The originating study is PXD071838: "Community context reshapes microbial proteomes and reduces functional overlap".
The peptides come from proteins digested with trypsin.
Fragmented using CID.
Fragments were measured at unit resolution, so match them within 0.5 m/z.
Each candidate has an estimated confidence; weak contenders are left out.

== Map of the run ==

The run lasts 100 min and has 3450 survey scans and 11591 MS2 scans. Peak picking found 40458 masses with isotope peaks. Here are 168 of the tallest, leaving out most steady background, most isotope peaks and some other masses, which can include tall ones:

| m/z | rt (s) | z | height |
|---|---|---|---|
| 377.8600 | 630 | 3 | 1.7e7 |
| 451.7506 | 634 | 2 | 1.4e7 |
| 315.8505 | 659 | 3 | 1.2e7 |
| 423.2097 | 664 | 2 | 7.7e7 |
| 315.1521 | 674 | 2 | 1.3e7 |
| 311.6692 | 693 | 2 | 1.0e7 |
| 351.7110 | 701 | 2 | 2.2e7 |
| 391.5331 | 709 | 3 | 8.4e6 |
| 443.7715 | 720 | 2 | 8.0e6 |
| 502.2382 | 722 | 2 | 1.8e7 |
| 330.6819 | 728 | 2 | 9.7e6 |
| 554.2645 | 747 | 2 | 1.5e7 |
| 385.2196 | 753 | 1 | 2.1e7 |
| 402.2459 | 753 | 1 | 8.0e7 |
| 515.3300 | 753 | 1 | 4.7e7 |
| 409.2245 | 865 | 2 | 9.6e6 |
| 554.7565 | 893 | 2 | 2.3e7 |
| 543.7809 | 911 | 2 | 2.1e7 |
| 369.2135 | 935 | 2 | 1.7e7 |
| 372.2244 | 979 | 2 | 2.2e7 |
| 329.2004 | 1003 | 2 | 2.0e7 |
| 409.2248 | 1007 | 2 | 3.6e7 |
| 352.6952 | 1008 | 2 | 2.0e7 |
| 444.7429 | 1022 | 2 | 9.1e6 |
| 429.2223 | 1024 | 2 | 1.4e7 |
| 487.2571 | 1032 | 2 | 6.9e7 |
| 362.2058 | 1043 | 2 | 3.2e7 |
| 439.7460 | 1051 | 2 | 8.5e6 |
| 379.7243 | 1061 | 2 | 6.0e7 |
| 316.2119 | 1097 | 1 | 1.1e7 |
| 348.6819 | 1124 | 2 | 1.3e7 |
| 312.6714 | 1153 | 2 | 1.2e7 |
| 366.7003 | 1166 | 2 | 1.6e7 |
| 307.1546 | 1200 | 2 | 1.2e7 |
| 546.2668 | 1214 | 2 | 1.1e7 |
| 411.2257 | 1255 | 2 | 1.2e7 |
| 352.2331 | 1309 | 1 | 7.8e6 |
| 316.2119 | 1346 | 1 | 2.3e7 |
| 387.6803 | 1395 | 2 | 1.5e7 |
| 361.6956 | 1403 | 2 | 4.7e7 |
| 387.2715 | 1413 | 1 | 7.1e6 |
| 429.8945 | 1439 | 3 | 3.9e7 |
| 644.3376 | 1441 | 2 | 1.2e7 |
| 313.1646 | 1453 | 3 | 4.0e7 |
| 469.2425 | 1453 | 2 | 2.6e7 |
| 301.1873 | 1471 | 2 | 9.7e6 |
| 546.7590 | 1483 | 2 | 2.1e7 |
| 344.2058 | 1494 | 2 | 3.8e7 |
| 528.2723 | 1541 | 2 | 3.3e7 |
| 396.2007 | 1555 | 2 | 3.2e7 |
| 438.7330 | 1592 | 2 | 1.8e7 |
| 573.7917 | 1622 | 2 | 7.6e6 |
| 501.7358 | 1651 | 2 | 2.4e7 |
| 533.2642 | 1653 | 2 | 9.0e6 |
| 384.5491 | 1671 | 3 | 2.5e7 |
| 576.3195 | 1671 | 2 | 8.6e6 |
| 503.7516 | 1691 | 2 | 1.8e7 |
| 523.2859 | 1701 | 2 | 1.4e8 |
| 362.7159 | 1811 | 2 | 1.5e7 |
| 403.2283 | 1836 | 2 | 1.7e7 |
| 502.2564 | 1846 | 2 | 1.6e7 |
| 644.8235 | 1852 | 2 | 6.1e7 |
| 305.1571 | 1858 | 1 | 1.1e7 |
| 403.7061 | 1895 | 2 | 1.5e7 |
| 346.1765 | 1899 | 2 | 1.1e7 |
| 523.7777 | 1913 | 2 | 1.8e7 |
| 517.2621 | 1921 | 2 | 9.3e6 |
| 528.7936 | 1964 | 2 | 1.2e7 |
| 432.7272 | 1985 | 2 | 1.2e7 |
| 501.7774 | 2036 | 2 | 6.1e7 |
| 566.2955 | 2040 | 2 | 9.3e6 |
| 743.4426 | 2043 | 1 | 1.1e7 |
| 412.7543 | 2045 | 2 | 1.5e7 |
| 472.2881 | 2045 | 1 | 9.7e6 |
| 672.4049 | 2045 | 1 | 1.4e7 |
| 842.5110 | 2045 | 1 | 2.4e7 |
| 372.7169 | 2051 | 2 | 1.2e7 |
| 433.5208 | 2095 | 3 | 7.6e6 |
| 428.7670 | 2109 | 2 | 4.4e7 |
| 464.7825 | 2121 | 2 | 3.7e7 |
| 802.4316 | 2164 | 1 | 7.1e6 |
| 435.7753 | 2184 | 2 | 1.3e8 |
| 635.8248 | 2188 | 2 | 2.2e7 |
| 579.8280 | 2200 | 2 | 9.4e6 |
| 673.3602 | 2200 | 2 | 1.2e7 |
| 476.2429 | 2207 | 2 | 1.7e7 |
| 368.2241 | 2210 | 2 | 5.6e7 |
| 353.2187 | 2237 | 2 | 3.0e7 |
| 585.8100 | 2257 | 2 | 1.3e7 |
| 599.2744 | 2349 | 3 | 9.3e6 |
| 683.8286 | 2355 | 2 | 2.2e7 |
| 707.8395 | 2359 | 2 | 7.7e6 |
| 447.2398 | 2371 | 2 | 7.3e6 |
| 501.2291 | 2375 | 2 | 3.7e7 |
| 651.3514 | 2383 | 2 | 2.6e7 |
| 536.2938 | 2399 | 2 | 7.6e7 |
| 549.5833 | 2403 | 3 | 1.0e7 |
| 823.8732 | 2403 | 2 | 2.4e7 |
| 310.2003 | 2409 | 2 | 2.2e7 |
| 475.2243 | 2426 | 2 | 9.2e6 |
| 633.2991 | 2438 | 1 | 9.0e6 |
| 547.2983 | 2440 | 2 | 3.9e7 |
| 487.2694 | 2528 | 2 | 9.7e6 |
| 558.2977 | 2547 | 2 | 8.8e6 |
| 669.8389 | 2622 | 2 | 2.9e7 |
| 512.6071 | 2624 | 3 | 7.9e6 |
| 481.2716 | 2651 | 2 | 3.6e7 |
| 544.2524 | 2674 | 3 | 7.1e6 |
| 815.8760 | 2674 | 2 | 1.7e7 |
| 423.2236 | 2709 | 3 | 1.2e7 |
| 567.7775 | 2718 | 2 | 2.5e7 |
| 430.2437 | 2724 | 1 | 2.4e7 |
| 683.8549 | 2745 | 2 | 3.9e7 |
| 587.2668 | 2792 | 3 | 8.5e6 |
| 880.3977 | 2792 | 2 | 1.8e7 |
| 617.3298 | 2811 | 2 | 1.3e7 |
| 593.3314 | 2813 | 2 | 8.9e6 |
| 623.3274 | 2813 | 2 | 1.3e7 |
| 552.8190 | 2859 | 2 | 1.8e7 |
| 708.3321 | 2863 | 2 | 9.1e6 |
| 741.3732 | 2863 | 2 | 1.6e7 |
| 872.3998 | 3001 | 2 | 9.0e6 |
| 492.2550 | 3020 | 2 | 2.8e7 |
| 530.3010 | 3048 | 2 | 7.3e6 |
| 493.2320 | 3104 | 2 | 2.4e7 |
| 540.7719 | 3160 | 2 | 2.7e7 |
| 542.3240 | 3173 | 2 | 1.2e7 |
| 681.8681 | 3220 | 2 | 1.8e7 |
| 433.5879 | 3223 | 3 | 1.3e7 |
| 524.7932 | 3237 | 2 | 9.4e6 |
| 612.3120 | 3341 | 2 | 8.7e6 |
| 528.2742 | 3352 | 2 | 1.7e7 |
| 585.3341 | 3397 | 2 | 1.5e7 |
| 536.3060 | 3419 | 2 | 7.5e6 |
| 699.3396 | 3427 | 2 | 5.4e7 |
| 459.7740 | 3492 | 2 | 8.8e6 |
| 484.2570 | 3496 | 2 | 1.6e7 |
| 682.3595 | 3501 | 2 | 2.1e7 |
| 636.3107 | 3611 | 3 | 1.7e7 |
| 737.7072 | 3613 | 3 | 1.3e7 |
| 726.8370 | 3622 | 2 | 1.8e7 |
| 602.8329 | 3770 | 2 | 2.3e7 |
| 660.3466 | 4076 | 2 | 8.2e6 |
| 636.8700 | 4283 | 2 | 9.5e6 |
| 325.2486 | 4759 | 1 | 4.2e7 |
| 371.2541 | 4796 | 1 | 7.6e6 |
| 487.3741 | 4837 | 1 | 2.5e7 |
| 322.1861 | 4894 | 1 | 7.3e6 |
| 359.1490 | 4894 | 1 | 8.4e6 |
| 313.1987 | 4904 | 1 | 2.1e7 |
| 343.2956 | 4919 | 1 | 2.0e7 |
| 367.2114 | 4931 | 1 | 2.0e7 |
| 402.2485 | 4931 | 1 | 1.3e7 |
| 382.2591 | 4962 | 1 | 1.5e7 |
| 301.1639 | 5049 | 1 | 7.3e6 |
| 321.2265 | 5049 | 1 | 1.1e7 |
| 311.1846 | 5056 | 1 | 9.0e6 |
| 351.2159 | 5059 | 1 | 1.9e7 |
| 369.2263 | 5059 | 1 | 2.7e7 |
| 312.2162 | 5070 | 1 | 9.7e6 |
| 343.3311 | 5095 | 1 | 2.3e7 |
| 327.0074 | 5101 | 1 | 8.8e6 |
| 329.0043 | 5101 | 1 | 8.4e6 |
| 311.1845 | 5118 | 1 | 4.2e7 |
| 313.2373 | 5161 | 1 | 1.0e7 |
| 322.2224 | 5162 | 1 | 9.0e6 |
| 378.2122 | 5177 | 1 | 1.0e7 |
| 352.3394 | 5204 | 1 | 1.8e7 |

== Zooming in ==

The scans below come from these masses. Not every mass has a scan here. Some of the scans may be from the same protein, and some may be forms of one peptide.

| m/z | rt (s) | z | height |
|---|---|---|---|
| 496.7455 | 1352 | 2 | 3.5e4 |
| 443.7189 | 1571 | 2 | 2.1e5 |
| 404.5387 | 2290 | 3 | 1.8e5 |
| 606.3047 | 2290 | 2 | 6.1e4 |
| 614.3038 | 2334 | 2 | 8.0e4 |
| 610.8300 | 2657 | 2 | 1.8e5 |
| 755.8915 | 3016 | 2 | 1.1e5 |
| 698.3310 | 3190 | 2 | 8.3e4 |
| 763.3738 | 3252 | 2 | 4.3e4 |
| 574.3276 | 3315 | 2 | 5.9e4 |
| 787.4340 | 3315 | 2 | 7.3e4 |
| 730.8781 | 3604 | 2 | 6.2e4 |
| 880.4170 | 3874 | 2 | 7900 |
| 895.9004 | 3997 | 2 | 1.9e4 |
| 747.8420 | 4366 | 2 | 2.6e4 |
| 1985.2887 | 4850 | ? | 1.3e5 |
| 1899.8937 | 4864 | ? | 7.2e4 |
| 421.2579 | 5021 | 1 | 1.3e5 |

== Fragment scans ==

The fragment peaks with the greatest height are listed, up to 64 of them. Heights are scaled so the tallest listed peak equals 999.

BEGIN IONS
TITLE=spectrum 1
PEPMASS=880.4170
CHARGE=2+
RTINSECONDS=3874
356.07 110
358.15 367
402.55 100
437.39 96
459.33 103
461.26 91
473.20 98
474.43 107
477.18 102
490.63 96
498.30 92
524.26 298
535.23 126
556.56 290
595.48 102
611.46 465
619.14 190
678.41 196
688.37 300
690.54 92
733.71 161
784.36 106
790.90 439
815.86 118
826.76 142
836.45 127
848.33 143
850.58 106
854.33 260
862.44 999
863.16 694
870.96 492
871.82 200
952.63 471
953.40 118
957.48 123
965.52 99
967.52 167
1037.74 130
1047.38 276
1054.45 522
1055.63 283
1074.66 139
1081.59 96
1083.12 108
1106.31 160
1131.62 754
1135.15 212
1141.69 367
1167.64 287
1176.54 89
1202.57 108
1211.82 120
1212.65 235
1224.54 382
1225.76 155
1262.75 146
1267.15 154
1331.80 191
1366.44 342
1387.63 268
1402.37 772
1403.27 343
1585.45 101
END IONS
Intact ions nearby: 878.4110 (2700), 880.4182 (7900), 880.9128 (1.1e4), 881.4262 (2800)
Matches:
#1 ESGVYGLSENISSDFR - 0.90
Source protein: Acetate kinase (ackA, A0A1M5T9Y3, Butyrivibrio fibrisolvens)
Interpreted peaks:
| m/z | ion |
|---|---|
| 1131.62 | b11-H2O |
| 1054.45 | y9 |
| 870.96 | precursor-H2O²⁺ |
| 611.46 | y5 |
| 1224.54 | y11 |
| 688.37 | b7-H2O |
| 524.26 | y4 |
| 1167.64 | y10 |
| 1055.63 | y9 isotope |
| 1387.63 | y12 |
| 678.41 | a7 |
| 967.52 | y8 |
| 815.86 | y15²⁺ |

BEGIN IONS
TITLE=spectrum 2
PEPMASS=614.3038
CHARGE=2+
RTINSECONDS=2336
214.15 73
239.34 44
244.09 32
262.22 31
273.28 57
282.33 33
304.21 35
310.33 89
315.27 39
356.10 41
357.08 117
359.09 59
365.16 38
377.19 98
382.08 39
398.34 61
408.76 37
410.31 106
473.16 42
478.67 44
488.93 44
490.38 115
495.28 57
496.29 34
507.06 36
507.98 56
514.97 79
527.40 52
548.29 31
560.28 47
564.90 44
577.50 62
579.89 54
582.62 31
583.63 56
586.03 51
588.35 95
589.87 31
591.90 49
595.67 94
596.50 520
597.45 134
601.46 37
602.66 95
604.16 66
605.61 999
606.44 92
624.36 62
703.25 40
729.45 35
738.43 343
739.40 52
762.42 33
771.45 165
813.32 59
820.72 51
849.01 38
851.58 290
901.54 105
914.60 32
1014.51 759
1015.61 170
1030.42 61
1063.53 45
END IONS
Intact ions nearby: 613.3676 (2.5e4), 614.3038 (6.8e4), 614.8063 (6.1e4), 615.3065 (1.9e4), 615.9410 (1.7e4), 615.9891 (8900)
Matches:
#1 VNYLNENAYK - 0.99
Source protein: DNA polymerase I (polA, A0A1M5SWL2, Butyrivibrio fibrisolvens)
Interpreted peaks:
| m/z | ion |
|---|---|
| 605.61 | precursor-H2O²⁺ |
| 1014.51 | y8 |
| 738.43 | y6 |
| 851.58 | y7 |
| 1015.61 | y8 isotope |
| 490.38 | b4 |
| 901.54 | b8-NH3 |
| 377.19 | b3 |
| 310.33 | y2 |
| 214.15 | b2 |
| 624.36 | y5 |
| 495.28 | y4 |
| 739.40 | y6 isotope |
| 1063.53 | b9-H2O |
| 564.90 | y9²⁺ |

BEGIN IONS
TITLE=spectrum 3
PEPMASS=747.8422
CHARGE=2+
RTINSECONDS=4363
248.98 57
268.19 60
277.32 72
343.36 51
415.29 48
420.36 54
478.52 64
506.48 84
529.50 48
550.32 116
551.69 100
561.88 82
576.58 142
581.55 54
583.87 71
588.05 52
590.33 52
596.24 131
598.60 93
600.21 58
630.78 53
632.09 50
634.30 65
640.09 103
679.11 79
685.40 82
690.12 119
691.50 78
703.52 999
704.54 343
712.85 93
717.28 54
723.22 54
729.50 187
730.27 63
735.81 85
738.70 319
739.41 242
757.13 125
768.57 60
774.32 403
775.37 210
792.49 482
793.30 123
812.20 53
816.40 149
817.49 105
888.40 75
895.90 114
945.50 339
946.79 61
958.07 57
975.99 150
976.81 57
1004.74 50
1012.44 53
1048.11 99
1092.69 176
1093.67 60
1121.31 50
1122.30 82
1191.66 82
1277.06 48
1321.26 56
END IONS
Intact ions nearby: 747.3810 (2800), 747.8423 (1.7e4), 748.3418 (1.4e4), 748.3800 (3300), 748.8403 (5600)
Matches:
#1 TDADFELPWDSAK - 0.99
Source protein: DNA polymerase I (polA, A0A1M5SWL2, Butyrivibrio fibrisolvens)
Interpreted peaks:
| m/z | ion |
|---|---|
| 703.52 | y6 |
| 792.49 | b7 |
| 774.32 | b7-H2O |
| 704.54 | y6 isotope |
| 945.50 | y8 |
| 738.70 | precursor-H2O²⁺ |
| 775.37 | b7-H2O isotope |
| 1092.69 | y9 |
| 816.40 | y7 |
| 793.30 | b7 isotope |
| 550.32 | b5 |
| 640.09 | y11²⁺ |
| 685.40 | y6-H2O |
| 1093.67 | y9 isotope |
| 420.36 | y4 |

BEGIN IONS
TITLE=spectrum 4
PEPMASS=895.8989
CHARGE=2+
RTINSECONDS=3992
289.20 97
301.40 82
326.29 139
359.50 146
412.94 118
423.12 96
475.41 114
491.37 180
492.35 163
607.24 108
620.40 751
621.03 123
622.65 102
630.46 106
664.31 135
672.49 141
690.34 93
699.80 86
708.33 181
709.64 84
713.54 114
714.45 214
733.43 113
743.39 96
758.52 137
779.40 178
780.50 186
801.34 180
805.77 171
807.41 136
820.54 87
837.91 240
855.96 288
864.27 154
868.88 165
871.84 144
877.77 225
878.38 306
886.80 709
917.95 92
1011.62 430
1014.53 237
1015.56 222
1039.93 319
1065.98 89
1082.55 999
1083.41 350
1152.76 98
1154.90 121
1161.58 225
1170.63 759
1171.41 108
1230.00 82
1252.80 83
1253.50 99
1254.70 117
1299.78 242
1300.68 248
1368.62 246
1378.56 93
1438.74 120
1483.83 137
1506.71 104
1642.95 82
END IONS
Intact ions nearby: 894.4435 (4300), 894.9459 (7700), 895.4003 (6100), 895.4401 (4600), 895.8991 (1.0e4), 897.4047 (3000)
Matches:
#1 STYADGLADYIESDNR selected as M+1 - 0.99
Source protein: DNA polymerase I (polA, A0A1M5SWL2, Butyrivibrio fibrisolvens)
Interpreted peaks:
| m/z | ion |
|---|---|
| 1082.55 | y9 |
| 1170.63 | b11 |
| 620.40 | y5 |
| 886.80 | precursor-H2O²⁺ |
| 1011.62 | y8 |
| 1083.41 | y9 isotope |
| 1300.68 | b12 isotope |
| 1368.62 | b13-H2O |
| 1299.78 | b12 |
| 708.33 | b7 |
| 491.37 | y4 |
| 779.40 | b8 |
| 1483.83 | b14-H2O |
| 1438.74 | y13 |
| 733.43 | y6 |
| 1152.76 | b11-H2O |
| 289.20 | y2 |
| 423.12 | b4 |
| 690.34 | b7-H2O |
| 1252.80 | y11 |

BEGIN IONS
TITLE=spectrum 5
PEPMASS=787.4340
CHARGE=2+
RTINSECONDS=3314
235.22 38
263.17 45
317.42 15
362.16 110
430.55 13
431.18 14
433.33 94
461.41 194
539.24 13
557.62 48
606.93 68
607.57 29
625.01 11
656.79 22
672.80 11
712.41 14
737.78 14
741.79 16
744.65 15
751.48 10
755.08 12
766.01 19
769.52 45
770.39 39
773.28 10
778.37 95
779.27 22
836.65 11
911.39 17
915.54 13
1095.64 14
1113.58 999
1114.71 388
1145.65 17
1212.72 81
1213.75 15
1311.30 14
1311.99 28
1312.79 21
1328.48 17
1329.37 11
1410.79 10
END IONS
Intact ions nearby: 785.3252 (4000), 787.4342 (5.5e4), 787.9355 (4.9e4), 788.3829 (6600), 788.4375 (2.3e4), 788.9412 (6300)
Matches:
#1 VYVVPTNEELAIAR - 0.99
Source protein: Acetate kinase (ackA, A0A1M5T9Y3, Butyrivibrio fibrisolvens)
Interpreted peaks:
| m/z | ion |
|---|---|
| 1113.58 | y10 |
| 1114.71 | y10 isotope |
| 461.41 | b4 |
| 362.16 | b3 |
| 778.37 | precursor-H2O²⁺ |
| 433.33 | a4 |
| 1212.72 | y11 |
| 606.93 | y11²⁺ |
| 557.62 | y10²⁺ |
| 263.17 | b2 |
| 235.22 | a2 |
| 656.79 | y12²⁺ |
| 1213.75 | y11 isotope |

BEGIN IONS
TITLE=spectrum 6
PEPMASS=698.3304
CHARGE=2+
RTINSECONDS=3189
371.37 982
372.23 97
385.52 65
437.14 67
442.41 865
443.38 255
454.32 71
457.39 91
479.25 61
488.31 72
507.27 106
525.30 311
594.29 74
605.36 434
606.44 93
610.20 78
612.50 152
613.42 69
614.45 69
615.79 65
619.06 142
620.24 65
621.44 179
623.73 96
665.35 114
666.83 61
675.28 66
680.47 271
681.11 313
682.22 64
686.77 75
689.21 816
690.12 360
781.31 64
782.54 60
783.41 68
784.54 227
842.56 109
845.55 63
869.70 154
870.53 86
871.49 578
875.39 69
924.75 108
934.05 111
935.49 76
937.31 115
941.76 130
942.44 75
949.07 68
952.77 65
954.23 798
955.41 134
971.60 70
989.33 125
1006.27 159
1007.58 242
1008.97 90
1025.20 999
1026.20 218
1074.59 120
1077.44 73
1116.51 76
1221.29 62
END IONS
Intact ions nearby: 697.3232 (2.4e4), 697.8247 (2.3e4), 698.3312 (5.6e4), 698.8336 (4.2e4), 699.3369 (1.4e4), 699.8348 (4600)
Matches: unassigned

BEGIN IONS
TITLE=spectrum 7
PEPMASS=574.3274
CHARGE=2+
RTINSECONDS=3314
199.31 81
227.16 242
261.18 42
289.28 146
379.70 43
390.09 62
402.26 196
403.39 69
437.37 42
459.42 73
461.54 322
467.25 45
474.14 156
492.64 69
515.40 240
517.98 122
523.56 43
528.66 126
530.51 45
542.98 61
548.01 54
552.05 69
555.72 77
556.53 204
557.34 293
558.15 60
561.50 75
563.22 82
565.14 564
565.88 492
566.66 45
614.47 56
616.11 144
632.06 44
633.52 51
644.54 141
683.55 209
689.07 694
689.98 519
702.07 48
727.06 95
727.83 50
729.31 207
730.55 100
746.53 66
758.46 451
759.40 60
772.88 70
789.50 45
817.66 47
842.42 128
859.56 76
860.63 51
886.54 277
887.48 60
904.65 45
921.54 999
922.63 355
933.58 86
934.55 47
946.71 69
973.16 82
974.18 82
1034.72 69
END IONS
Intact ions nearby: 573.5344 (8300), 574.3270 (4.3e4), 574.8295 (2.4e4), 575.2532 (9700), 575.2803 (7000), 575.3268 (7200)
Matches:
#1 ILYNELLNR - 0.99
Source protein: SseB protein N-terminal domain-containing protein (SAMN02745229_03530, A0A1M6DHJ7, Butyrivibrio fibrisolvens)
Interpreted peaks:
| m/z | ion |
|---|---|
| 921.54 | y7 |
| 565.14 | precursor-H2O²⁺ |
| 758.46 | y6 |
| 922.63 | y7 isotope |
| 461.54 | y7²⁺ |
| 227.16 | b2 |
| 515.40 | y4 |
| 402.26 | y3 |
| 289.28 | y2 |
| 644.54 | y5 |
| 842.42 | b7-NH3 |
| 517.98 | y8²⁺ |
| 199.31 | a2 |
| 859.56 | b7 |
| 1034.72 | y8 |
| 403.39 | y3 isotope |
| 746.53 | b6 |
| 759.40 | y6 isotope |
| 633.52 | b5 |
| 860.63 | b7 isotope |

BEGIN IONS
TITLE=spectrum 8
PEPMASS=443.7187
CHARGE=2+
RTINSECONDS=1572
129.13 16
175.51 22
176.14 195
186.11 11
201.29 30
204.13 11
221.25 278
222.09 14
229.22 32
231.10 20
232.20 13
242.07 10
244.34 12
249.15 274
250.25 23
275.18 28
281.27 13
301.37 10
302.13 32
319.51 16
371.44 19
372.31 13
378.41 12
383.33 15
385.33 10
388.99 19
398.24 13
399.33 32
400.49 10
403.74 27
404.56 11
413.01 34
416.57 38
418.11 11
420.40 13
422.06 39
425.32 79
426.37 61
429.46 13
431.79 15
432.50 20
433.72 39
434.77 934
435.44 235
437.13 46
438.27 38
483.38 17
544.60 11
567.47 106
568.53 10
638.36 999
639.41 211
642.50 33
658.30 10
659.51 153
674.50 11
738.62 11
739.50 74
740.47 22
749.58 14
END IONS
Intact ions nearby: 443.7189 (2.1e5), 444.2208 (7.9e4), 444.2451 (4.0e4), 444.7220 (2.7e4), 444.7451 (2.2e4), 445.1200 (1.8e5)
Matches:
#1 FTAEYAGK - 0.99
Source protein: DNA polymerase I (polA, A0A1M5SWL2, Butyrivibrio fibrisolvens)
Interpreted peaks:
| m/z | ion |
|---|---|
| 638.36 | y6 |
| 434.77 | precursor-H2O²⁺ |
| 221.25 | a2 |
| 249.15 | b2 |
| 639.41 | y6 isotope |
| 567.47 | y5 |
| 739.50 | y7 |
| 302.13 | b3-H2O |
| 275.18 | y3 |
| 568.53 | y5 isotope |

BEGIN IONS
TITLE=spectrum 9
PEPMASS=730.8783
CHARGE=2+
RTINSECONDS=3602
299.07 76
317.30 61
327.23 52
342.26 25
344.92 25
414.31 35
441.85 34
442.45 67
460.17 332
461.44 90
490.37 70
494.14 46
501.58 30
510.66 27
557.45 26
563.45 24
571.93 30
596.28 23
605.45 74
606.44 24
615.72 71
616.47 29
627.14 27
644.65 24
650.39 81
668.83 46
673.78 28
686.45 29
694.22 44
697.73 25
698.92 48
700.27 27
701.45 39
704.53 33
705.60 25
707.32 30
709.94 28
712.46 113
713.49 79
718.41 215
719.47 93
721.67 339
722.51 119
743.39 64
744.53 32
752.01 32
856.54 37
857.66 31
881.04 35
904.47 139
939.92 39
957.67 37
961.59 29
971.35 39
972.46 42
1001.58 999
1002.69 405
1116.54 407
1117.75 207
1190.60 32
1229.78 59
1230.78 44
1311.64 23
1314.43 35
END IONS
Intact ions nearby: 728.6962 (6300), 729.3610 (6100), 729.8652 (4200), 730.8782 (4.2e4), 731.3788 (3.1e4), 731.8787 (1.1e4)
Matches:
#1 SGSIDPSVIDTLEK - 0.99
Source protein: Acetate kinase (ackA, A0A1M5T9Y3, Butyrivibrio fibrisolvens)
Interpreted peaks:
| m/z | ion |
|---|---|
| 1001.58 | y9 |
| 1116.54 | y10 |
| 1002.69 | y9 isotope |
| 721.67 | precursor-H2O²⁺ |
| 460.17 | b5 |
| 718.41 | y6 |
| 904.47 | y8 |
| 719.47 | y6 isotope |
| 605.45 | y5 |
| 490.37 | y4 |
| 743.39 | b8 |
| 317.30 | a4 |
| 1229.78 | y11 |
| 327.23 | b4-H2O |
| 1230.78 | y11 isotope |
| 971.35 | b10 |
| 701.45 | y6-NH3 |
| 856.54 | b9 |
| 744.53 | b8 isotope |
| 557.45 | b6 |
| 606.44 | y5 isotope |

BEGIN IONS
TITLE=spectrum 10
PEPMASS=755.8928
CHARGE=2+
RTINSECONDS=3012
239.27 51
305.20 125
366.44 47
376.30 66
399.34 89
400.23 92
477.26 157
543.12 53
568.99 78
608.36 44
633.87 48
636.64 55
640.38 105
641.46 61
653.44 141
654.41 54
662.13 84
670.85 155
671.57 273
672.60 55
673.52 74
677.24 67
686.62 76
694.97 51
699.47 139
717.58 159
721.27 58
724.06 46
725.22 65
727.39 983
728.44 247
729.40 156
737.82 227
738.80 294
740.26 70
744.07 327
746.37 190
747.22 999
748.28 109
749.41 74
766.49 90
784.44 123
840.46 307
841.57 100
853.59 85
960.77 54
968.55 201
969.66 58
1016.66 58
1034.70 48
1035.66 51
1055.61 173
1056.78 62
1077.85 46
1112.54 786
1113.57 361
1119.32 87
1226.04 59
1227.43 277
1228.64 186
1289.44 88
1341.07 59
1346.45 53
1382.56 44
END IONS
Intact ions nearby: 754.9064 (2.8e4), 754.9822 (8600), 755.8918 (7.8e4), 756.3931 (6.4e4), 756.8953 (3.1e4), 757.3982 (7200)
Matches:
#1 IGIDGSQISYTATGK - 0.99
Source protein: Acetate kinase (ackA, A0A1M5T9Y3, Butyrivibrio fibrisolvens)
Interpreted peaks:
| m/z | ion |
|---|---|
| 747.22 | precursor-H2O²⁺ |
| 727.39 | y7 |
| 1112.54 | y11 |
| 1113.57 | y11 isotope |
| 840.46 | y8 |
| 728.44 | y7 isotope |
| 968.55 | y9 |
| 1055.61 | y10 |
| 477.26 | y5 |
| 670.85 | y13²⁺ |
| 653.44 | b7-H2O |
| 699.47 | y14²⁺ |
| 305.20 | y3 |
| 784.44 | b8 |
| 640.38 | y6 |
| 841.57 | y8 isotope |
| 766.49 | b8-H2O |
| 399.34 | b4 |
| 376.30 | y4 |
| 1056.78 | y10 isotope |
| 1016.66 | b10-H2O |
| 969.66 | y9 isotope |

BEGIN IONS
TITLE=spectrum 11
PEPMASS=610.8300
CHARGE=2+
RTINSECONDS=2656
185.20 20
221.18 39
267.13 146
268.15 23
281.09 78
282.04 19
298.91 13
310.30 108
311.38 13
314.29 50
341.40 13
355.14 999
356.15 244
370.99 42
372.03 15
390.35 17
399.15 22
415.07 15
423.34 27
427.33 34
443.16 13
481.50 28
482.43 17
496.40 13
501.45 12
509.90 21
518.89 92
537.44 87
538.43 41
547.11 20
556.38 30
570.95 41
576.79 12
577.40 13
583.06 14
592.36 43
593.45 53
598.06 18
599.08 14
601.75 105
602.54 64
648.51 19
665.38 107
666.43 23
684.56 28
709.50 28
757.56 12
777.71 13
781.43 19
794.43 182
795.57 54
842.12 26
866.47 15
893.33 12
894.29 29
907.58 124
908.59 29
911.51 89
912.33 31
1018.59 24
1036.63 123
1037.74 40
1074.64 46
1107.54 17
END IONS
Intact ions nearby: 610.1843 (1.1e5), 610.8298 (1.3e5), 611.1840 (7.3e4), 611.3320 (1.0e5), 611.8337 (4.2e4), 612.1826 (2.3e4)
Matches:
#1 IAELEQNIYK - 0.99
Source protein: DNA polymerase I (polA, A0A1M5SWL2, Butyrivibrio fibrisolvens)
Interpreted peaks:
| m/z | ion |
|---|---|
| 794.43 | y6 |
| 907.58 | y7 |
| 1036.63 | y8 |
| 310.30 | y2 |
| 665.38 | y5 |
| 601.75 | precursor-H2O²⁺ |
| 518.89 | y8²⁺ |
| 911.51 | b8 |
| 537.44 | y4 |
| 795.57 | y6 isotope |
| 314.29 | b3 |
| 1074.64 | b9 |
| 1037.74 | y8 isotope |
| 427.33 | b4 |
| 912.33 | b8 isotope |
| 556.38 | b5 |
| 908.59 | y7 isotope |
| 684.56 | b6 |
| 423.34 | y3 |
| 1018.59 | y8-H2O |
| 509.90 | y8-H2O²⁺ |
| 185.20 | b2 |

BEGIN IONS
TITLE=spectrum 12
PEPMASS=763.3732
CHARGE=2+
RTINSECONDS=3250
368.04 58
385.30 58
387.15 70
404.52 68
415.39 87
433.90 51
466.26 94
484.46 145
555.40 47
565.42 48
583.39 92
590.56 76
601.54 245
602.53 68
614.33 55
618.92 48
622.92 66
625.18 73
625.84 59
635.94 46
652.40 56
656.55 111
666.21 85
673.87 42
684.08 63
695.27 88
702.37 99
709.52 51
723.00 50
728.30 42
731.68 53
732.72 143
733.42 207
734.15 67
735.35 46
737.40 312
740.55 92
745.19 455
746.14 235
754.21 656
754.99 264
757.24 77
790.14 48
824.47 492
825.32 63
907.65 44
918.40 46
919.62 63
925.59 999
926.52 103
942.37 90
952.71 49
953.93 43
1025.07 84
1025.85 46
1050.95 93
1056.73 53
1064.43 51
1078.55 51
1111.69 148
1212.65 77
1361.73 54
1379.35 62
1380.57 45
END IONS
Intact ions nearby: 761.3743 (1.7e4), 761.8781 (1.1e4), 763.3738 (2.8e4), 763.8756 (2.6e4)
Matches:
#1 VDVTSVTSFDEAQK - 0.99
Source protein: DNA polymerase I (polA, A0A1M5SWL2, Butyrivibrio fibrisolvens)
Interpreted peaks:
| m/z | ion |
|---|---|
| 925.59 | y8 |
| 754.21 | precursor-H2O²⁺ |
| 824.47 | y7 |
| 737.40 | y6 |
| 601.54 | b6 |
| 1111.69 | y10 |
| 484.46 | b5-H2O |
| 656.55 | y12²⁺ |
| 926.52 | y8 isotope |
| 702.37 | b7 |
| 583.39 | b6-H2O |
| 415.39 | b4 |
| 1212.65 | y11 |
| 590.56 | y5 |
| 602.53 | b6 isotope |
| 825.32 | y7 isotope |
| 1361.73 | b13-H2O |
| 907.65 | y8-H2O |

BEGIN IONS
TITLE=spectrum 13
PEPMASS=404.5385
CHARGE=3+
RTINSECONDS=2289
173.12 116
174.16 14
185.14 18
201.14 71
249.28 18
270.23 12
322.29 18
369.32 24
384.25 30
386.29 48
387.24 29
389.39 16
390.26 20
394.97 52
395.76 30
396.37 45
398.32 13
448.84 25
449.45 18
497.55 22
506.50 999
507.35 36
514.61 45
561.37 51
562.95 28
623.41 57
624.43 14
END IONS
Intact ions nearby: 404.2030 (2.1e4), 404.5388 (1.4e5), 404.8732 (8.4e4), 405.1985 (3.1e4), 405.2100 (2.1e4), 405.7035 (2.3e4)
Matches:
#1 SLDEIDAVGHR - 0.99
Source protein: Acetate kinase (ackA, A0A1M5T9Y3, Butyrivibrio fibrisolvens)
Interpreted peaks:
| m/z | ion |
|---|---|
| 506.50 | y9²⁺ |
| 173.12 | a2 |
| 201.14 | b2 |
| 384.25 | y7²⁺ |
| 562.95 | y10²⁺ |
| 448.84 | y8²⁺ |
| 369.32 | y3 |

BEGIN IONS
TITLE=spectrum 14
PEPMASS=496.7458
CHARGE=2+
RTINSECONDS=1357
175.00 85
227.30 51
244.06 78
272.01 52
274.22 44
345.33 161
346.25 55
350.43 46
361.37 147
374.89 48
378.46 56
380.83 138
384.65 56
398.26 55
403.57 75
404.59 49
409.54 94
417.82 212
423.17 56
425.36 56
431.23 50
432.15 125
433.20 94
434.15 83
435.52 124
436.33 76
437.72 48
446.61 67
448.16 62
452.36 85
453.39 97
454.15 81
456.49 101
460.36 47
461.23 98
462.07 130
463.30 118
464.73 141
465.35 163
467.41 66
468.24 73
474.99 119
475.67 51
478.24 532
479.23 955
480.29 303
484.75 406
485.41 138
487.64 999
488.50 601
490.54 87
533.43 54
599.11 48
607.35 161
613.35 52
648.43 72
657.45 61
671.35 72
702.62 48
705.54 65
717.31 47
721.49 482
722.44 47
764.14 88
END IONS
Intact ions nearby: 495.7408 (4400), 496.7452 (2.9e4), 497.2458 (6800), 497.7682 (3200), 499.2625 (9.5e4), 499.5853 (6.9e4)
Matches:
#1 TGINM(+15.99)DAVR - 0.99
Source protein: UPF0210 protein SAMN02745229_00422 (SAMN02745229_00422, A0A1M5SWC4, Butyrivibrio fibrisolvens)
Interpreted peaks:
| m/z | ion |
|---|---|
| 487.64 | precursor-H2O²⁺ |
| 721.49 | y6 |
| 417.82 | y7²⁺ |
| 607.35 | y5 |
| 345.33 | y3 |
| 361.37 | y6²⁺ |
| 175.00 | y1 |
| 648.43 | b6 |
| 533.43 | b5 |
| 460.36 | y4 |
| 722.44 | y6 isotope |
| 274.22 | y2 |

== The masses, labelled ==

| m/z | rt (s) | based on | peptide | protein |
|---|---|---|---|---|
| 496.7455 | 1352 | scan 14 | TGINM(+15.99)DAVR | UPF0210 protein SAMN02745229_00422 (A0A1M5SWC4) |
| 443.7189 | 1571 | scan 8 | FTAEYAGK | polA |
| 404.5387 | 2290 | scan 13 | SLDEIDAVGHR | ackA |
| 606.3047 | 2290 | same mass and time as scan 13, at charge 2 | SLDEIDAVGHR | ackA |
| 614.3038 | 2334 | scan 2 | VNYLNENAYK | polA |
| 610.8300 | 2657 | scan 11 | IAELEQNIYK | polA |
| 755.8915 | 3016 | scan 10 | IGIDGSQISYTATGK | ackA |
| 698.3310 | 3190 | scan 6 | no label | - |
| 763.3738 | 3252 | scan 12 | VDVTSVTSFDEAQK | polA |
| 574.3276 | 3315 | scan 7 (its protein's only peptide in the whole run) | ILYNELLNR | SseB protein N-terminal domain-containing protein (A0A1M6DHJ7) (rests on one peptide) |
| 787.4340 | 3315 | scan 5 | VYVVPTNEELAIAR | ackA |
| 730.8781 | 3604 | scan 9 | SGSIDPSVIDTLEK | ackA |
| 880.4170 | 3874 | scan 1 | ESGVYGLSENISSDFR | ackA |
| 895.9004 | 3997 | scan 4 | STYADGLADYIESDNR selected as M+1 | polA |
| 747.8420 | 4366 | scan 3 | TDADFELPWDSAK | polA |
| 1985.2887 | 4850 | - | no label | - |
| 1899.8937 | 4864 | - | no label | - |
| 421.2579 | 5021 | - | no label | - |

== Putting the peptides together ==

- Scans 1, 5, 9, 10 and 13: 5 peptides of Acetate kinase (ackA, A0A1M5T9Y3, Butyrivibrio fibrisolvens). These scans cover residues 34-48, 79-89, 240-253, 269-284 and 376-389 of its 396 residues.
- Scans 2, 3, 4, 8, 11 and 12: 6 peptides of DNA polymerase I (polA, A0A1M5SWL2, Butyrivibrio fibrisolvens). These scans cover residues 250-262, 264-273, 371-384, 436-443, 634-643 and 708-723 of its 997 residues.